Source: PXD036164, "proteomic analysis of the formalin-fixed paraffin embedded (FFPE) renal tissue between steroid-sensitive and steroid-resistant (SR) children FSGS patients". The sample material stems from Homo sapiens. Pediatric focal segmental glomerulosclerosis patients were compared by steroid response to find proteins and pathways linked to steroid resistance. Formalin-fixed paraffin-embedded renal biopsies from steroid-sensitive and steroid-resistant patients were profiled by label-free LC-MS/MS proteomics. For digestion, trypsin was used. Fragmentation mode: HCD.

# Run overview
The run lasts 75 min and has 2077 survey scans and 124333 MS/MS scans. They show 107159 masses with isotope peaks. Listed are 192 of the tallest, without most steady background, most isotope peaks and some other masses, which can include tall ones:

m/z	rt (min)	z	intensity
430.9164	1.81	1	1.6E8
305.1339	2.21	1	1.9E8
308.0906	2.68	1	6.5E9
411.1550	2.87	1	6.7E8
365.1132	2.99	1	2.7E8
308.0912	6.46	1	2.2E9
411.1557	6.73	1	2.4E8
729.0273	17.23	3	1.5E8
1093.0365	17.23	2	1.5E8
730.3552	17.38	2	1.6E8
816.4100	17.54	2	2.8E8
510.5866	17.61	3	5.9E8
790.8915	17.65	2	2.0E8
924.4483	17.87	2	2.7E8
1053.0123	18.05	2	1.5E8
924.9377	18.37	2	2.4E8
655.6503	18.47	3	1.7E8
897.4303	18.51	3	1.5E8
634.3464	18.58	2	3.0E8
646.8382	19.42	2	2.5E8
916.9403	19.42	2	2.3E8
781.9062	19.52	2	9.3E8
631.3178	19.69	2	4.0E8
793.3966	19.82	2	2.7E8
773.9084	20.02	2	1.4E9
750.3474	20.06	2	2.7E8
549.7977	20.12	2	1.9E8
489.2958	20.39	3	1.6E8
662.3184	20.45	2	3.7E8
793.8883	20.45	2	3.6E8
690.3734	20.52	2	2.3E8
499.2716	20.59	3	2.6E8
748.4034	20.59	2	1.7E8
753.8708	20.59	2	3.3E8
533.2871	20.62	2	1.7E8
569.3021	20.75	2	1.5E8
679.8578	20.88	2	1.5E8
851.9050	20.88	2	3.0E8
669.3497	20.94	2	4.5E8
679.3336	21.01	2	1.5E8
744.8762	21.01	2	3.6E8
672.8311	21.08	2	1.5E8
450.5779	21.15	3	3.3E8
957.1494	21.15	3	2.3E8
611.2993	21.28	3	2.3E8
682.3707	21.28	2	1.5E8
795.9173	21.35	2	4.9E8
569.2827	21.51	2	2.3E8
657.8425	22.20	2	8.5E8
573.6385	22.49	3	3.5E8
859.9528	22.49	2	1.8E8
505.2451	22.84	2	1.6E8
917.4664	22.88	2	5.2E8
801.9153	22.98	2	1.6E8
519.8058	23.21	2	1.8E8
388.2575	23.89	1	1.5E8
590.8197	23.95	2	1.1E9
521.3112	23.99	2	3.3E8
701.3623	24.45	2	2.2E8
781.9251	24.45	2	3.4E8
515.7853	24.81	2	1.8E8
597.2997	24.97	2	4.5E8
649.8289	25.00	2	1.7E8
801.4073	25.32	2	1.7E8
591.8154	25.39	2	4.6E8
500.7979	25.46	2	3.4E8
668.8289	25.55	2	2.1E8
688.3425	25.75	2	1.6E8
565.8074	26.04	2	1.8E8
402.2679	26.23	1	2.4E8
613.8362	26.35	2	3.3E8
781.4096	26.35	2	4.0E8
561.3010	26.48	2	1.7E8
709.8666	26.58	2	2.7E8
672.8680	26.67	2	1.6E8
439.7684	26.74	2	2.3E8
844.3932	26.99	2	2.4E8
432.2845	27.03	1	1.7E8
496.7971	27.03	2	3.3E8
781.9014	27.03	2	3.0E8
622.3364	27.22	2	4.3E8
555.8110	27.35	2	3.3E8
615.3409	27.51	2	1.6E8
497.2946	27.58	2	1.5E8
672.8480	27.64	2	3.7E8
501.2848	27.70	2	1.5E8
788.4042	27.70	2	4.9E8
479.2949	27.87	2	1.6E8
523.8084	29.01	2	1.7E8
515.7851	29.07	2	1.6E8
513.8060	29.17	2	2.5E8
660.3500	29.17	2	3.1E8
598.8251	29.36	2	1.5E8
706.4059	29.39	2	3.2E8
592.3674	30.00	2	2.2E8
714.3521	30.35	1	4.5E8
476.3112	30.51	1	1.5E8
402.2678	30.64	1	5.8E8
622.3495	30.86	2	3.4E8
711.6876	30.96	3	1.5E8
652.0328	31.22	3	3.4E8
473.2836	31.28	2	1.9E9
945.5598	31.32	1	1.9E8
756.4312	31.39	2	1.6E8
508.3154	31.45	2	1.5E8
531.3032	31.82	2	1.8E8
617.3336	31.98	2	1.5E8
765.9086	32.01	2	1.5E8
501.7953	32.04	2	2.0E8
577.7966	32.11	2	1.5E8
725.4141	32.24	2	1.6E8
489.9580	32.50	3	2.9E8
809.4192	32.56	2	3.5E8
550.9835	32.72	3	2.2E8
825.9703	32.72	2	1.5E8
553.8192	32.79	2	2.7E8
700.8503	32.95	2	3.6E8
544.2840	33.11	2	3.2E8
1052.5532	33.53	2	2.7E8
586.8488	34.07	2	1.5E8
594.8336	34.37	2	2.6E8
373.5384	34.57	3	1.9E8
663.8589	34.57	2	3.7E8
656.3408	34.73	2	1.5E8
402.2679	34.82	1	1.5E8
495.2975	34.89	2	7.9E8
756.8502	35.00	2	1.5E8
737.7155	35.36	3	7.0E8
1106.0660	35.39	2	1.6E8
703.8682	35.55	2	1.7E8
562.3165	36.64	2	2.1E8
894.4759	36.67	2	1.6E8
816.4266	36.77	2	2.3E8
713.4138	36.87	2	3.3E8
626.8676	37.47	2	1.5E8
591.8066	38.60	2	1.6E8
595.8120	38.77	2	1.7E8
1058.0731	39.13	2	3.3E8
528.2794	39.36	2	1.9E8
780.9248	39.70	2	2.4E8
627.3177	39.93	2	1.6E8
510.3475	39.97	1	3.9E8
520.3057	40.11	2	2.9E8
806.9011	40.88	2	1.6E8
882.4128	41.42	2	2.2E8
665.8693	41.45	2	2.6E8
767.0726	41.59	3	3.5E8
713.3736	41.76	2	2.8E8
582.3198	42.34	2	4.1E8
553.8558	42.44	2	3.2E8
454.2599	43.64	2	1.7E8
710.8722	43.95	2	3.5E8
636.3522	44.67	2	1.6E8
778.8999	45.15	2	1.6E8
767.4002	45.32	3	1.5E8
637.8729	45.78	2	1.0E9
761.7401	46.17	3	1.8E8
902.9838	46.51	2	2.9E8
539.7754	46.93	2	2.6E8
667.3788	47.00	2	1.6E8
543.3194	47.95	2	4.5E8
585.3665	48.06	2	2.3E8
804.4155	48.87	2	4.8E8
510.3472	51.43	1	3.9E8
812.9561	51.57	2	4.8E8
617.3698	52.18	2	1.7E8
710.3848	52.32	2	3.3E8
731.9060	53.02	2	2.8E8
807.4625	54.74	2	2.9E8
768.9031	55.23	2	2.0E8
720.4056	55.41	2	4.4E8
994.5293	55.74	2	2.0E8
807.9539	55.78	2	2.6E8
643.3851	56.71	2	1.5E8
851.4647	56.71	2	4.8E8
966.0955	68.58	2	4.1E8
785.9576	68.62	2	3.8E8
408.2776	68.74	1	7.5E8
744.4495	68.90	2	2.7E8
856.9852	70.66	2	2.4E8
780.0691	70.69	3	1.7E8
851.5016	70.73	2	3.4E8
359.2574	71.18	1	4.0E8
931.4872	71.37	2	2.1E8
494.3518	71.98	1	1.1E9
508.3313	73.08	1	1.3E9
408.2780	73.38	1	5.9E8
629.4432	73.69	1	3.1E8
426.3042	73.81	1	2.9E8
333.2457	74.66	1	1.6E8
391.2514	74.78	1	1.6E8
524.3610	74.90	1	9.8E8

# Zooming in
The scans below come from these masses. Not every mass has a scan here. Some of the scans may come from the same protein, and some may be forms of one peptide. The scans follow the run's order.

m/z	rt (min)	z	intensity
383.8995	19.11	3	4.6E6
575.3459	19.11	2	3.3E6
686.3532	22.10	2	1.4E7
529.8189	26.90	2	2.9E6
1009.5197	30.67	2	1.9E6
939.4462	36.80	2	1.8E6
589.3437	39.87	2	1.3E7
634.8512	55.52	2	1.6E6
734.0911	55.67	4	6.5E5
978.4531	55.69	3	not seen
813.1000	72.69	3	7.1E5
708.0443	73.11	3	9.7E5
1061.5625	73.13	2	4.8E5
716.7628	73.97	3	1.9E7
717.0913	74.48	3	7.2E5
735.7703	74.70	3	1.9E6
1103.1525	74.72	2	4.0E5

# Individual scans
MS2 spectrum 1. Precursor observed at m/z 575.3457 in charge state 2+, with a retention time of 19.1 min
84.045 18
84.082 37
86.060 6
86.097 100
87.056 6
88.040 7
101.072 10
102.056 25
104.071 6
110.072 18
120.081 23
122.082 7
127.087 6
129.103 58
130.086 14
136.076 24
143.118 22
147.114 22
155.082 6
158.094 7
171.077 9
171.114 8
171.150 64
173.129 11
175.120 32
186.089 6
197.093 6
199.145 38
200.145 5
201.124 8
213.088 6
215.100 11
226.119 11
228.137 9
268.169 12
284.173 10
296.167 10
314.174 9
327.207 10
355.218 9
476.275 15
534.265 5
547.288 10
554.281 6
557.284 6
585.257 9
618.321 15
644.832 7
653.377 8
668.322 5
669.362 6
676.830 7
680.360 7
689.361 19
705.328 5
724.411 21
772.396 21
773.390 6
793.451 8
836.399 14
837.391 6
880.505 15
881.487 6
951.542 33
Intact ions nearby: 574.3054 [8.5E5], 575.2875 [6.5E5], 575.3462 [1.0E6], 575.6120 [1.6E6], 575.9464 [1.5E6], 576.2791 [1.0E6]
Ions assigned:
  147.11 y(1) +K
  284.17 y(2) +H
  653.38 y(6)
  724.41 y(7) +A
  880.51 y(9) +GV
  951.54 y(10) +A
  476.28 y(10)²⁺
  199.15 b(2) +VV
  327.21 b(4) +AG
  129.10 y(1)-H2O
  130.09 y(1)-NH3
  171.15 a(2)
  228.14 int(VAG)
  84.08 imm K-NH3
  86.10 imm L/I
  87.06 imm N
  110.07 imm H
Possible sequences:
  VVAGVANALAHK [high, 99%]
From: Hemoglobin subunit beta (HBB, P68871) (or a close relative)

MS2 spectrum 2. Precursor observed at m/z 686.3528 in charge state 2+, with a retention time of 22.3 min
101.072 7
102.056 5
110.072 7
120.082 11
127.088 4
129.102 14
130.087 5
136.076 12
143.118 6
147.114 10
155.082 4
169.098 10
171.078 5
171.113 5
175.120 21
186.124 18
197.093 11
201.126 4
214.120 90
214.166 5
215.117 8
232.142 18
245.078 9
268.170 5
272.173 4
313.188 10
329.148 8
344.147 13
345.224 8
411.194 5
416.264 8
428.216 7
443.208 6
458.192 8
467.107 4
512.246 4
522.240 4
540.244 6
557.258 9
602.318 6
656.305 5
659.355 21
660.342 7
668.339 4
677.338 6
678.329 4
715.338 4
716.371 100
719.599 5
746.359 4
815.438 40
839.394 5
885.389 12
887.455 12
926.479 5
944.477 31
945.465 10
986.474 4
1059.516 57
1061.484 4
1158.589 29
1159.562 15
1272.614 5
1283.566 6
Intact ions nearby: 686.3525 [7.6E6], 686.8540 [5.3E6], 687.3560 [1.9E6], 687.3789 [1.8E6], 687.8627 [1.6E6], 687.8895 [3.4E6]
Ions assigned:
  175.12 y(1) +R
  232.14 y(2) +G
  345.22 y(3) +L
  416.26 y(4) +A
  602.32 y(5) +E[+57.0215]
  659.36 y(6) +G
  716.37 y(7) +G
  815.44 y(8) +V
  944.48 y(9) +E
  1059.52 y(10) +D
  1158.59 y(11) +V
  1272.61 y(12) +N
  214.12 b(2) +VN
  313.19 b(3) +V
  428.22 b(4) +D
  557.26 b(5) +E
  215.12 y(2)-NH3
  926.48 y(9)-H2O
  197.09 b(2)-NH3
  411.19 b(4)-NH3
  186.12 a(2)
  677.34 p-H2O²⁺
  143.12 int(LG-CO)
  171.11 int(LG)
  245.08 int(DE)
  329.15 int(NVD)
  344.15 int(VDE)
  458.19 int(NVDE)
  102.06 imm E
Possible sequences:
  VNVDEVGGE[+57.0215]ALGR [fairly high, 90%]
From: Hemoglobin subunit beta (HBB, P68871) (or a close relative)

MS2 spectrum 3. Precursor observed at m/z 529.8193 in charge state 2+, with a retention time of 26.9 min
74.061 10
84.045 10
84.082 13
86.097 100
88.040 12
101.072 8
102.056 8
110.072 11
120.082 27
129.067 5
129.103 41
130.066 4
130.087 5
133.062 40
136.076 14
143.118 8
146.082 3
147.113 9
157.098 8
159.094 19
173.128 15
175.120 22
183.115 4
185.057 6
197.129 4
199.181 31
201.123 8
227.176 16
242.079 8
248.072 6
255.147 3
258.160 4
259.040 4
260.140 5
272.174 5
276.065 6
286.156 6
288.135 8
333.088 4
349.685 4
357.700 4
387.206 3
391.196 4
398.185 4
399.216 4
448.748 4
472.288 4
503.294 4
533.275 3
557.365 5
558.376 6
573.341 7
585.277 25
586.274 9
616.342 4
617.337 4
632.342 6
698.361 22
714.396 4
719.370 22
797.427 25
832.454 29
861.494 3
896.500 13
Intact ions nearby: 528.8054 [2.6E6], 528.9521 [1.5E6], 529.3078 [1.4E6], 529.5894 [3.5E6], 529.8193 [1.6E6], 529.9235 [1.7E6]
Ions assigned:
  175.12 y(1) +R
  503.29 y(4) +QLS
  632.34 y(5) +E
  719.37 y(6) +S
  832.45 y(7) +L
  227.18 b(2) +LL
  199.18 a(2)
  84.05 imm E-H2O
  86.10 imm L/I
  101.07 imm Q
  102.06 imm E
Possible sequences:
  LLLSEQLSR [high, 99%]
From: Huntingtin (HTT, P42858)
Another precursor seems to contribute: DC[+57.0215]GATWVVLGHSER [z=3] - b(2) 276.07, b(3) 333.09, y(3) 391.20, y(5) 585.28, y(6) 698.36, y(7) 797.43, y(8) 896.50

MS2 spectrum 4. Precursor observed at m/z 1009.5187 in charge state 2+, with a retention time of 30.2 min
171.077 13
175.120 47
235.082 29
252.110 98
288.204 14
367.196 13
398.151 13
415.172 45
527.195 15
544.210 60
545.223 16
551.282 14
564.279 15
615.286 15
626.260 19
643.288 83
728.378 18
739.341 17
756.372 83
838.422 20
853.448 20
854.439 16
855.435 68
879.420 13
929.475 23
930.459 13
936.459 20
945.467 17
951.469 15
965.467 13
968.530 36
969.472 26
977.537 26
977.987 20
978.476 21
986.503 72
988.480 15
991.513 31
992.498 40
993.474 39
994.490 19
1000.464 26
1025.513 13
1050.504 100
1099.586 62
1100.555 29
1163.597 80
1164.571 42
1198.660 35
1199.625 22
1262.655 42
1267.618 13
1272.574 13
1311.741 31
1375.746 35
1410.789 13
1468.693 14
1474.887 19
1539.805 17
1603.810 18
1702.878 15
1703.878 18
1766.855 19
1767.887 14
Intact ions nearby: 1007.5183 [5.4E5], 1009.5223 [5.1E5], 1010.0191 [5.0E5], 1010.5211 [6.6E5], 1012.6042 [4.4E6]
Ions assigned:
  175.12 y(1) +R
  879.42 y(9)
  936.46 y(10) +G
  993.47 y(11) +G
  1050.50 y(12) +G
  1163.60 y(13) +L
  1262.66 y(14) +V
  1375.75 y(15) +L
  252.11 b(2) +NH
  415.17 b(3) +Y
  544.21 b(4) +E
  643.29 b(5) +V
  756.37 b(6) +L
  855.44 b(7) +V
  968.53 b(8) +L
  986.50 y(12)-CH4SO
  1099.59 y(13)-CH4SO
  1198.66 y(14)-CH4SO
  1311.74 y(15)-CH4SO
  235.08 b(2)-NH3
  398.15 b(3)-NH3
  527.20 b(4)-NH3
  626.26 b(5)-NH3
  739.34 b(6)-NH3
  838.42 b(7)-NH3
  728.38 a(6)
Possible sequences:
  NHYEVLVLGGGSGGITM[+15.9949]AAR [high, 99%]
From: Sulfide:quinone oxidoreductase, mitochondrial (SQOR, Q9Y6N5)

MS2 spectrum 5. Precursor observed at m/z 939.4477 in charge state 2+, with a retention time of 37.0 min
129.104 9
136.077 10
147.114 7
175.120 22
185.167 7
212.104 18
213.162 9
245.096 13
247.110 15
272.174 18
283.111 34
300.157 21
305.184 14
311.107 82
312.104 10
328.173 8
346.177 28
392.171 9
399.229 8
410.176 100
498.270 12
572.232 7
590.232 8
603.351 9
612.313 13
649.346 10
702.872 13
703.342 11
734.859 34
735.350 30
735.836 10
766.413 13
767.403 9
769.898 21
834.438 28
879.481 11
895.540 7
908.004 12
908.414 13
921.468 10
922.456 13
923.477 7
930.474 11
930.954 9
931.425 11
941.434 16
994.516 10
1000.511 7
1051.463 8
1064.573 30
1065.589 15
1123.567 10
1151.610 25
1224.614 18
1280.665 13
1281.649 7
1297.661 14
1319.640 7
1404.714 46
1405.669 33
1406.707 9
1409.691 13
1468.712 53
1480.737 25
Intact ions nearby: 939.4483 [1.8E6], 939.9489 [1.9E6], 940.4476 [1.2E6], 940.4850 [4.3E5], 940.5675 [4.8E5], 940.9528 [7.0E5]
Ions assigned:
  147.11 y(1) +K
  305.18 y(3) +SA
  603.35 y(6) +NAI
  766.41 y(7) +Y
  994.52 y(9) +DI
  1123.57 y(10) +E
  1224.61 y(11) +T
  1468.71 y(13) +PM[+15.9949]
  734.86 y(13)²⁺
  311.11 b(2) +M[+15.9949]Y
  410.18 b(3) +V
  129.10 y(1)-H2O
  1404.71 y(13)-CH4SO
  247.11 b(2)-CH4SO
  346.18 b(3)-CH4SO
  392.17 b(3)-H2O
  283.11 a(2)
  136.08 imm Y
Possible sequences:
  M[+15.9949]YVPM[+15.9949]TEDIYNAISAK [high, 99%]
From: Long-chain fatty acid transport protein 2 (SLC27A2, O14975)

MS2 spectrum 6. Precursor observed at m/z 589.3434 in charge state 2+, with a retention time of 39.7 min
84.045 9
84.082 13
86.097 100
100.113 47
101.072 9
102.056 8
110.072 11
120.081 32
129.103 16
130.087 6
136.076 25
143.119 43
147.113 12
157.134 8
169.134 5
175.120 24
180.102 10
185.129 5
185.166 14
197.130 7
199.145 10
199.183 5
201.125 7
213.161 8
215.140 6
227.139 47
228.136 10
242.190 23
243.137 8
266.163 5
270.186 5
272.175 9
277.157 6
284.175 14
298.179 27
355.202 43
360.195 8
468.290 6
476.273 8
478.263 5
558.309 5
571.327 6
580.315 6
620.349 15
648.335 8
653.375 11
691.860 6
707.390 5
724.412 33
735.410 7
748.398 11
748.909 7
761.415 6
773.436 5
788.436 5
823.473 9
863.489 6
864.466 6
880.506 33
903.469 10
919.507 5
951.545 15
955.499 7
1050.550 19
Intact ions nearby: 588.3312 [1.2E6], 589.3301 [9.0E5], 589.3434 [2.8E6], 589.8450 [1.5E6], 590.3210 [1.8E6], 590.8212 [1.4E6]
Against scan 1, the neutral mass is about 28.00 Da heavier. The peaks in common include scan 1's y(1), y(2), y(6), y(7), y(9), y(10) and y(10)²⁺. Moved by the same mass: scan 1's b(2) to 227.14, b(4) to 355.20.
Ions assigned:
  147.11 y(1) +K
  284.18 y(2) +H
  468.29 y(4) +LA
  653.38 y(6) +NA
  724.41 y(7) +A
  880.51 y(9) +GV
  951.55 y(10) +A
  476.27 y(10)²⁺
  227.14 b(2) +[+27.9949]-VV
  298.18 b(3) +A
  355.20 b(4) +G
  823.47 b(9)
  129.10 y(1)-H2O
  130.09 y(1)-NH3
  266.16 y(2)-H2O
  707.39 y(7)-NH3
  863.49 y(9)-NH3
  199.15 a(2)
  270.19 a(3)
  157.13 int(AL-CO)
  185.13 int(AL)
  228.14 int(VAG)
  84.08 imm K-NH3
  86.10 imm L/I
  110.07 imm H
Possible sequences:
  [+27.9949]-VVAGVANALAHK [fairly high, 85%]
From: Hemoglobin subunit beta (HBB, P68871) (or a close relative)

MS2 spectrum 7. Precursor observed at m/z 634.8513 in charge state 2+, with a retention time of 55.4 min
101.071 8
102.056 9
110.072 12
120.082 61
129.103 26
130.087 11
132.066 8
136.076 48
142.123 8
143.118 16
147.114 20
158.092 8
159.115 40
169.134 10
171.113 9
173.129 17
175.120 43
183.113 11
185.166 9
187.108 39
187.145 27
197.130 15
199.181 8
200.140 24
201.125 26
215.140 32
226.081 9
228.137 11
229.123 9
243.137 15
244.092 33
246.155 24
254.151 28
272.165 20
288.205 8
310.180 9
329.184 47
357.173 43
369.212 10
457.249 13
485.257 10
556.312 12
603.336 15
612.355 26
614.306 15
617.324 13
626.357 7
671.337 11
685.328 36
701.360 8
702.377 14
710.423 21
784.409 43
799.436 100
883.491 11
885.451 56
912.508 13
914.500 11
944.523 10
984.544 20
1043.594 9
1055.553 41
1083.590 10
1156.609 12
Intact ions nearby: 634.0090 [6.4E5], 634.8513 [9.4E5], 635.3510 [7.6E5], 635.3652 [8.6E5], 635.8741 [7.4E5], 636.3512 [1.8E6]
Ions assigned:
  175.12 y(1) +R
  246.16 y(2) +A
  702.38 y(6)
  799.44 y(7) +P
  912.51 y(8) +I
  244.09 b(2) +[+27.9949]-TN
  357.17 b(3) +I
  158.09 y(1)-NH3
  226.08 b(2)-H2O
  102.06 a(1)
  329.18 a(3)
Possible sequences:
  [+27.9949]-TNIIPVIEDAR [fairly high, 85%]
  [+27.9949]-TNIIPVLEDAR [very low, 5%]
Leucine and isoleucine cannot be told apart here.
From: rRNA 2'-O-methyltransferase fibrillarin (FBL, P22087) (or a close relative)

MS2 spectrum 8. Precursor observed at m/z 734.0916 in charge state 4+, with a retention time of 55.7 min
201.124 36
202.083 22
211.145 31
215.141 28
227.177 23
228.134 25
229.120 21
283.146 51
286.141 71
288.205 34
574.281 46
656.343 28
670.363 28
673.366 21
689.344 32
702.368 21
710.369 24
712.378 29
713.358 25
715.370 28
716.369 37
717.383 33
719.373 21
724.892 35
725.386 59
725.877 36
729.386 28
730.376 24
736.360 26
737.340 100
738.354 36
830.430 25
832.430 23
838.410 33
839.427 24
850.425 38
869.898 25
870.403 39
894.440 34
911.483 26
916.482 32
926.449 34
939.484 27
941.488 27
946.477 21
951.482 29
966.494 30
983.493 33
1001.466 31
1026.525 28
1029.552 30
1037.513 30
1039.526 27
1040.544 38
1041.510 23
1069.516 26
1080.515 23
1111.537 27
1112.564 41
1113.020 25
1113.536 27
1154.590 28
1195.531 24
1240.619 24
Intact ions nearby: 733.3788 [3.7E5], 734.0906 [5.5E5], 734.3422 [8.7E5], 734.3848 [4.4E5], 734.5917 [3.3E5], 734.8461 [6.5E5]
Ions assigned:
  574.28 y(4)
  737.34 y(5) +Y
  850.43 y(6) +I
  1111.54 y(8) +NF
  869.90 y(13)²⁺
  286.14 b(3) +GDL
  870.40 y(13)²⁺+i
Possible sequences:
  GDLYFNSGDLLM[+15.9949]VDHENFIYFHDR [fairly high, 90%]
From: Long-chain fatty acid transport protein 2 (SLC27A2, O14975)

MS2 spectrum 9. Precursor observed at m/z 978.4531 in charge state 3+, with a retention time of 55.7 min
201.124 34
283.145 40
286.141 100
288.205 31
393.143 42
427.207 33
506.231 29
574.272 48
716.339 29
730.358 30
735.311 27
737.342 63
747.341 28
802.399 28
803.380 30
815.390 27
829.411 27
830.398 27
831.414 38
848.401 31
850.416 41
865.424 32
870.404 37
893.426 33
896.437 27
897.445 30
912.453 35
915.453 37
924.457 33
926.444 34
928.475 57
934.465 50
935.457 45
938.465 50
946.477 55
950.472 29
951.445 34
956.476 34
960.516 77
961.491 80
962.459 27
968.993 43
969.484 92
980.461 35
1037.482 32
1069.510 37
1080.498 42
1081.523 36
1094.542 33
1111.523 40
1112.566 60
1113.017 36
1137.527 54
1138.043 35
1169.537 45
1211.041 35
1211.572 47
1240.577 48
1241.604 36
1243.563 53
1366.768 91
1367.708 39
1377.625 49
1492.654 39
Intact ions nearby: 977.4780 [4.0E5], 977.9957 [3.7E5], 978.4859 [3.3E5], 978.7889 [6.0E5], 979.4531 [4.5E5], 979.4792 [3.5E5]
Same neutral mass as scan 8, at another charge and at about the same time. Recurring here: scan 8's b(3), y(4), y(5), y(6) and y(8).
Ions assigned:
  427.21 y(3) +HDR
  574.27 y(4) +F
  737.34 y(5) +Y
  850.42 y(6) +I
  1111.52 y(8) +NF
  1240.58 y(9) +E
  1377.63 y(10) +H
  1492.65 y(11) +D
  926.44 y(14)²⁺ +LM[+15.9949]V
  1169.54 y(19)²⁺
  286.14 b(3) +GDL
  980.46 y(7)-NH3
  1137.53 y(19)-CH4SO²⁺
Possible sequences:
  GDLYFNSGDLLM[+15.9949]VDHENFIYFHDR [fairly high, 90%]
From: Long-chain fatty acid transport protein 2 (SLC27A2, O14975)

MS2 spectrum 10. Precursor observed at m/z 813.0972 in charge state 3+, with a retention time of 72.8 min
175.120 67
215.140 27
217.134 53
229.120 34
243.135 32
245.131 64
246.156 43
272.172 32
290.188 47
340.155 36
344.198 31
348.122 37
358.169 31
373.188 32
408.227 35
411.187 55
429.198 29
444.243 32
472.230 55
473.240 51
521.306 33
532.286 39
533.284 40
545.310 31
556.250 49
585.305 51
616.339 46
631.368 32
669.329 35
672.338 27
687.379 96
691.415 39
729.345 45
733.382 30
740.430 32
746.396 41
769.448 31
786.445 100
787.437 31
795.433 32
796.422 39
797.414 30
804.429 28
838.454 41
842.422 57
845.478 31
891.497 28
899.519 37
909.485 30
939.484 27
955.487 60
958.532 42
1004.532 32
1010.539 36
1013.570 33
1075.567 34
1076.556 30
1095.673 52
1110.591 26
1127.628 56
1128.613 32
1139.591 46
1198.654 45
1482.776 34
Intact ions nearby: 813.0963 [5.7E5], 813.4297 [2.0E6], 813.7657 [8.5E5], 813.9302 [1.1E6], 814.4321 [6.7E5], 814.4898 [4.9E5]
Ions assigned:
  408.23 y(3) +NFK
  521.31 y(4) +L
  691.42 y(6) +GL
  838.45 y(7) +M[+15.9949]
  909.49 y(8) +A
  1010.54 y(9) +T
  1139.59 y(10) +E
  1482.78 y(13) +PFV
  243.14 b(2) +LE
  842.42 b(7)
  955.49 b(8) +I
  733.38 y(13)-NH3²⁺
  891.50 b(8)-CH4SO
  215.14 a(2)
Possible sequences:
  LEQPM[+15.9949]NLIPFVETAM[+15.9949]GLLNFK [high, 99%]
From: Citramalyl-CoA lyase, mitochondrial (CLYBL, Q8N0X4)

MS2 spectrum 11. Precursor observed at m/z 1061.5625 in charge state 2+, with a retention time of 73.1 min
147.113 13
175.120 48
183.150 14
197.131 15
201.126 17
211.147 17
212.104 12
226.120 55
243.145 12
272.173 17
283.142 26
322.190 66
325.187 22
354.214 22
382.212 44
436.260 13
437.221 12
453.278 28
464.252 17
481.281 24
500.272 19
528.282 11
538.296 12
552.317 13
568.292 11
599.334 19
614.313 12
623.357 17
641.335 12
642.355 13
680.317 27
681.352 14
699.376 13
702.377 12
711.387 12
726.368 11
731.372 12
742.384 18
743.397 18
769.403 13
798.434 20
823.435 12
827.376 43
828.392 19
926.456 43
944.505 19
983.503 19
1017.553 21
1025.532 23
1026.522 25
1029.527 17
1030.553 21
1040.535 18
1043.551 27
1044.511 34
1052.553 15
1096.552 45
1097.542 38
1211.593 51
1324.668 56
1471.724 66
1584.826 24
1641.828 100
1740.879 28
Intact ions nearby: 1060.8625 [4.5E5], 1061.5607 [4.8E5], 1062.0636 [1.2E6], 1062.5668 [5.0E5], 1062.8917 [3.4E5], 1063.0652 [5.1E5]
Ions assigned:
  175.12 y(1) +R
  322.19 y(2) +F
  437.22 y(3) +D
  680.32 y(6) +GGE
  827.38 y(7) +F
  1025.53 y(9) +VV
  1096.55 y(10) +A
  1211.59 y(11) +D
  1324.67 y(12) +L
  1471.72 y(13) +F
  1584.83 y(14) +L
  1641.83 y(15) +G
  1740.88 y(16) +V
  983.50 y(18)²⁺ +PQ
  382.21 b(4)
  481.28 b(5) +V
  538.30 b(6) +G
  926.46 y(17)-NH3²⁺
  464.25 b(5)-NH3
  354.21 a(4)
  1052.55 p-H2O²⁺
  226.12 int(PQ)
  283.14 int(GPQ)
  325.19 int(PQV)
Possible sequences:
  VGPQVGLFLDAVVFGGEDFR [high, 99%]
From: Citramalyl-CoA lyase, mitochondrial (CLYBL, Q8N0X4)

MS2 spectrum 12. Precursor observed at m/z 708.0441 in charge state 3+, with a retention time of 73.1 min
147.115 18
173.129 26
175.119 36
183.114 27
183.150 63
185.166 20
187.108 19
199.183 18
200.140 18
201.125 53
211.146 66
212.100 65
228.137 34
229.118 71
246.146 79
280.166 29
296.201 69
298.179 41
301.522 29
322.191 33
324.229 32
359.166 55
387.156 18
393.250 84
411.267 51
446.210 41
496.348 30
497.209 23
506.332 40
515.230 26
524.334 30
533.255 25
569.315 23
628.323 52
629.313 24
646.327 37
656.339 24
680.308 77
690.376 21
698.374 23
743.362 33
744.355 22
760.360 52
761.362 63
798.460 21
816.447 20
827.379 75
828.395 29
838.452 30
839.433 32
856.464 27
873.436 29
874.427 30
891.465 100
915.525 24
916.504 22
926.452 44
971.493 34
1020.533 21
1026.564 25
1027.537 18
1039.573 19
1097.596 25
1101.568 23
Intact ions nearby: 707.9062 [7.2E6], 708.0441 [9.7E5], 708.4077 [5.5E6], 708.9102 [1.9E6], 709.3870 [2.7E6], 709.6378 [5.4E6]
The same neutral mass as scan 11, in a different charge state and at about the same time. The peaks in common include that scan's y(1), y(2), y(6) and y(7).
Ions assigned:
  175.12 y(1) +R
  322.19 y(2) +F
  680.31 y(6)
  827.38 y(7) +F
  926.45 y(8) +V
  798.46 b(8)
  1026.56 b(10) +LD
  1097.60 b(11) +A
Possible sequences:
  VGPQVGLFLDAVVFGGEDFR [fairly high, 90%]
From: Citramalyl-CoA lyase, mitochondrial (CLYBL, Q8N0X4)

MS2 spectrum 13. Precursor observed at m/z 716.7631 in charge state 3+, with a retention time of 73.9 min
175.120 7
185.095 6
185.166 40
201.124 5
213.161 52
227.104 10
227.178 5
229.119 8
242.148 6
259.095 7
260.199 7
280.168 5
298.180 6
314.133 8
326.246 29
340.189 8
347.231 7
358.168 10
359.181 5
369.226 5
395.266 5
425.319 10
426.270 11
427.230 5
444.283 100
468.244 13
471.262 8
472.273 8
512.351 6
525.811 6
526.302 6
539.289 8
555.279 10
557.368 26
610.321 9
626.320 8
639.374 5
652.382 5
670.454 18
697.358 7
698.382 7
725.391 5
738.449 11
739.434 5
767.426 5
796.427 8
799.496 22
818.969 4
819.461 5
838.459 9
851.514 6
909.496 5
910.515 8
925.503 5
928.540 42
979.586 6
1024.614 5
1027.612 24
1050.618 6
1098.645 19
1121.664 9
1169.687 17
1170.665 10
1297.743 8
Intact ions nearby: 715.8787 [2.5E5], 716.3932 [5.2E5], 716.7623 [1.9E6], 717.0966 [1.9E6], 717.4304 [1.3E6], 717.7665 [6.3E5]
Ions assigned:
  260.20 y(2) +LK
  347.23 y(3) +S
  444.28 y(4) +P
  557.37 y(5) +L
  670.45 y(6) +I
  799.50 y(7) +E
  928.54 y(8) +E
  1027.61 y(9) +V
  1098.65 y(10) +A
  1169.69 y(11) +A
  1297.74 y(12) +Q
  818.97 y(15)²⁺ +PEL
  213.16 b(2) +VL
  326.25 b(3) +L
  425.32 b(4) +V
  512.35 b(5) +S
  738.45 b(7) +PE
  979.59 b(9) +LQ
  1050.62 b(10) +A
  1121.66 b(11) +A
  426.27 y(4)-H2O
  185.17 a(2)
  185.10 int(SP)
  201.12 int(SL)
  227.10 int(PE)
  227.18 int(LL)
  229.12 int(VE)
  259.10 int(EE)
  280.17 int(LPS-H2O)
  298.18 int(LPS)
  340.19 int(PEL)
  539.29 int(PELQA)
  610.32 int(PELQAA)
Possible sequences:
  VLLVSPELQAAVEEILPSLK [high, 99%]
From: Long-chain fatty acid transport protein 2 (SLC27A2, O14975)

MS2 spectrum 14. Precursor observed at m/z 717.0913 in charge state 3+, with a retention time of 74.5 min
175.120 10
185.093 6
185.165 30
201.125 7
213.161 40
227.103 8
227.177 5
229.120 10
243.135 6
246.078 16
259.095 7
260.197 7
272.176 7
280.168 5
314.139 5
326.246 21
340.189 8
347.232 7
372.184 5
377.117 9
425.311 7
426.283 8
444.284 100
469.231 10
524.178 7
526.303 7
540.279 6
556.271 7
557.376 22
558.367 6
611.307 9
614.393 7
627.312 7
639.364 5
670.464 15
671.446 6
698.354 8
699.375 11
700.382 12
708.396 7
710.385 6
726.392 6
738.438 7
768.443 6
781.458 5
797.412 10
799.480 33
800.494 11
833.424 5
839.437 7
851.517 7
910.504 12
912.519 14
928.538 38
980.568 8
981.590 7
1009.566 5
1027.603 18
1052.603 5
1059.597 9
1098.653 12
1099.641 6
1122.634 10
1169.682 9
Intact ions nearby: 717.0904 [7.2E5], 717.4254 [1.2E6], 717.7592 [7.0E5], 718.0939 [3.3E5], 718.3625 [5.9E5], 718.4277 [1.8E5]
Against scan 13, this peptide measures about 0.98 Da heavier. The peaks in common include scan 13's y(3), y(4), y(5), y(7), y(8), y(9), y(10) and y(11). Moved by the same mass: that scan's b(9) to 980.57, b(11) to 1122.63.
Ions assigned:
  260.20 y(2) +LK
  347.23 y(3) +S
  444.28 y(4) +P
  557.38 y(5) +L
  799.48 y(7) +EI
  928.54 y(8) +E
  1027.60 y(9) +V
  1098.65 y(10) +A
  1169.68 y(11) +A
  912.52 y(17)²⁺
  213.16 b(2) +VL
  326.25 b(3) +L
  425.31 b(4) +V
  738.44 b(7) +SPE
  851.52 b(8) +L
  980.57 b(9) +Q[+0.9840]
  1122.63 b(11) +AA
  185.17 a(2)
  185.09 int(SP)
  201.13 int(SL)
  227.10 int(PE)
  227.18 int(LL)
  229.12 int(VE)
  243.14 int(EL)
  259.10 int(EE)
  340.19 int(PEL)
  469.23 int(PELQ[+0.9840])
  611.31 int(PELQ[+0.9840]AA)
Possible sequences:
  VLLVSPELQ[+0.9840]AAVEEILPSLK [high, 98%]
From: Long-chain fatty acid transport protein 2 (SLC27A2, O14975)

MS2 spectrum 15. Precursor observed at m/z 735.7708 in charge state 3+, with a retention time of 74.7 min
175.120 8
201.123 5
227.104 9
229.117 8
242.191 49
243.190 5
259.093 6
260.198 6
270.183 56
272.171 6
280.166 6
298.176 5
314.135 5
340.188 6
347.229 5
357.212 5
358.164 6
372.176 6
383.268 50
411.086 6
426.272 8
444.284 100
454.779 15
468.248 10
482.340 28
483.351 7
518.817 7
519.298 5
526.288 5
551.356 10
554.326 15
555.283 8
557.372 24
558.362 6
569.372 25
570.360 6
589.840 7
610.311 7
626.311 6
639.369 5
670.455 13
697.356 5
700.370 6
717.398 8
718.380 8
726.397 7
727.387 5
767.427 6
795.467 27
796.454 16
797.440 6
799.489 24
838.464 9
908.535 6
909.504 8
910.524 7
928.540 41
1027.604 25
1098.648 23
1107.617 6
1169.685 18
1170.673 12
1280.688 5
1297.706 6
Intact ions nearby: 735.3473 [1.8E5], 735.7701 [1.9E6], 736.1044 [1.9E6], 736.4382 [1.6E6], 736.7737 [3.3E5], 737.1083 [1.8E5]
Compared with scan 13, the neutral mass is about 57.02 Da heavier. Shared peaks include scan 13's y(4), y(5), y(6), y(7), y(8), y(9), y(10) and y(11). Shifted by that mass: scan 13's b(2) to 270.18, b(3) to 383.27, b(4) to 482.34, b(5) to 569.37, b(7) to 795.47.
Ions assigned:
  260.20 y(2) +LK
  347.23 y(3) +S
  444.28 y(4) +P
  557.37 y(5) +L
  670.46 y(6) +I
  799.49 y(7) +E
  928.54 y(8) +E
  1027.60 y(9) +V
  1098.65 y(10) +A
  1169.69 y(11) +A
  270.18 b(2) +[+57.0215]-VL
  383.27 b(3) +L
  482.34 b(4) +V
  569.37 b(5) +S
  795.47 b(7) +PE
  426.27 y(4)-H2O
  910.52 y(8)-H2O
  551.36 b(5)-H2O
  242.19 a(2)
  201.12 int(SL)
  227.10 int(PE)
  229.12 int(VE)
  259.09 int(EE)
  280.17 int(LPS-H2O)
  298.18 int(LPS)
  314.14 int(SPE)
  340.19 int(PEL)
  358.16 int(VEE)
  372.18 int(EEI)
  468.25 int(PELQ)
Possible sequences:
  [+57.0215]-VLLVSPELQAAVEEILPSLK [medium, 70%]
From: Long-chain fatty acid transport protein 2 (SLC27A2, O14975), if the peptide is right

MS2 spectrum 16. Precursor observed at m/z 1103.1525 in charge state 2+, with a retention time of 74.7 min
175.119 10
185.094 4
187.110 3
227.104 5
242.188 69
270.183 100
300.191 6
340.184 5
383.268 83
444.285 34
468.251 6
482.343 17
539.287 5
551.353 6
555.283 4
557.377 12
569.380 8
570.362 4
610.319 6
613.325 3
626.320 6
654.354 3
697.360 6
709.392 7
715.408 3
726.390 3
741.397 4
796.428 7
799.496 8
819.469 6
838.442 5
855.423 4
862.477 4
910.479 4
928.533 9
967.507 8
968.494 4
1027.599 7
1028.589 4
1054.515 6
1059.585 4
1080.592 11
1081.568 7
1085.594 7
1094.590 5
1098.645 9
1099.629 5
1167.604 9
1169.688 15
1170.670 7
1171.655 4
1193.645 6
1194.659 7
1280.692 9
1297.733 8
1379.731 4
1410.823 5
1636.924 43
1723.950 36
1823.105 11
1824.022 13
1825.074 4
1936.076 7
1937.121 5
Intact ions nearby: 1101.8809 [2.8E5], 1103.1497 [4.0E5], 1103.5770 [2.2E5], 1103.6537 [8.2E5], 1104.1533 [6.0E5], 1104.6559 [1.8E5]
Compared with scan 13, the neutral mass is about 57.02 Da heavier. Shared peaks include that scan's y(4), y(7), y(8), y(9), y(10), y(11) and y(12). Shifted by that mass: that scan's b(2) to 270.18, b(3) to 383.27, b(4) to 482.34.
Ions assigned:
  444.29 y(4)
  799.50 y(7) +EIL
  928.53 y(8) +E
  1027.60 y(9) +V
  1098.65 y(10) +A
  1169.69 y(11) +A
  1297.73 y(12) +Q
  1410.82 y(13) +L
  1636.92 y(15) +PE
  1723.95 y(16) +S
  862.48 y(16)²⁺
  1936.08 y(18) +LV
  270.18 b(2) +[+57.0215]-VL
  383.27 b(3) +L
  482.34 b(4) +V
  1280.69 y(12)-NH3
  551.35 b(5)-H2O
  242.19 a(2)
  185.09 int(SP)
  187.11 int(VS)
  227.10 int(PE)
  300.19 int(LVS)
  468.25 int(PELQ)
  539.29 int(PELQA)
  610.32 int(PELQAA)
Possible sequences:
  [+57.0215]-VLLVSPELQAAVEEILPSLK [medium, 70%]
From: Long-chain fatty acid transport protein 2 (SLC27A2, O14975), if the peptide is right

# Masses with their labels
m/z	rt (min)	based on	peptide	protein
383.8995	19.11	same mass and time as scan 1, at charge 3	VVAGVANALAHK	HBB (or a close relative)
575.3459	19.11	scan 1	VVAGVANALAHK	HBB (or a close relative)
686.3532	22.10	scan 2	VNVDEVGGE[+57.0215]ALGR	HBB (or a close relative)
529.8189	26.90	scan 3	LLLSEQLSR	HTT
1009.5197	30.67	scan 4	NHYEVLVLGGGSGGITM[+15.9949]AAR	SQOR
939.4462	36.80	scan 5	M[+15.9949]YVPM[+15.9949]TEDIYNAISAK	SLC27A2
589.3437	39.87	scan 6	[+27.9949]-VVAGVANALAHK	HBB (or a close relative)
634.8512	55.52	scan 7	[+27.9949]-TNIIPVIEDAR	FBL (or a close relative)
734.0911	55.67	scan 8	GDLYFNSGDLLM[+15.9949]VDHENFIYFHDR	SLC27A2
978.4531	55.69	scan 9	GDLYFNSGDLLM[+15.9949]VDHENFIYFHDR	SLC27A2
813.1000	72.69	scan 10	LEQPM[+15.9949]NLIPFVETAM[+15.9949]GLLNFK	CLYBL
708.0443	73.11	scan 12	VGPQVGLFLDAVVFGGEDFR	CLYBL
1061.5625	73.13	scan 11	VGPQVGLFLDAVVFGGEDFR	CLYBL
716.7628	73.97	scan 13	VLLVSPELQAAVEEILPSLK	SLC27A2
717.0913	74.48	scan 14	VLLVSPELQ[+0.9840]AAVEEILPSLK	SLC27A2
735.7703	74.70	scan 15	[+57.0215]-VLLVSPELQAAVEEILPSLK (uncertain)	SLC27A2, if the peptide is right
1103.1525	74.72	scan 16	[+57.0215]-VLLVSPELQAAVEEILPSLK (uncertain)	SLC27A2, if the peptide is right

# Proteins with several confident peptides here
- Scans 1, 2 and 6: 2 peptides of Hemoglobin subunit beta (HBB, P68871). These scans cover residues 19-31 and 134-145 of its 147 residues. 1 of the peptides could also come from a close relative.
- Scans 5, 8, 9, 13 and 14: 3 peptides of Long-chain fatty acid transport protein 2 (SLC27A2, O14975). These scans cover residues 154-173, 457-480 and 601-616 of its 620 residues. Scans 15 and 16 may belong here too.
- Scans 10, 11 and 12: 2 peptides of Citramalyl-CoA lyase, mitochondrial (CLYBL, Q8N0X4). These scans cover residues 160-180 and 189-208 of its 340 residues.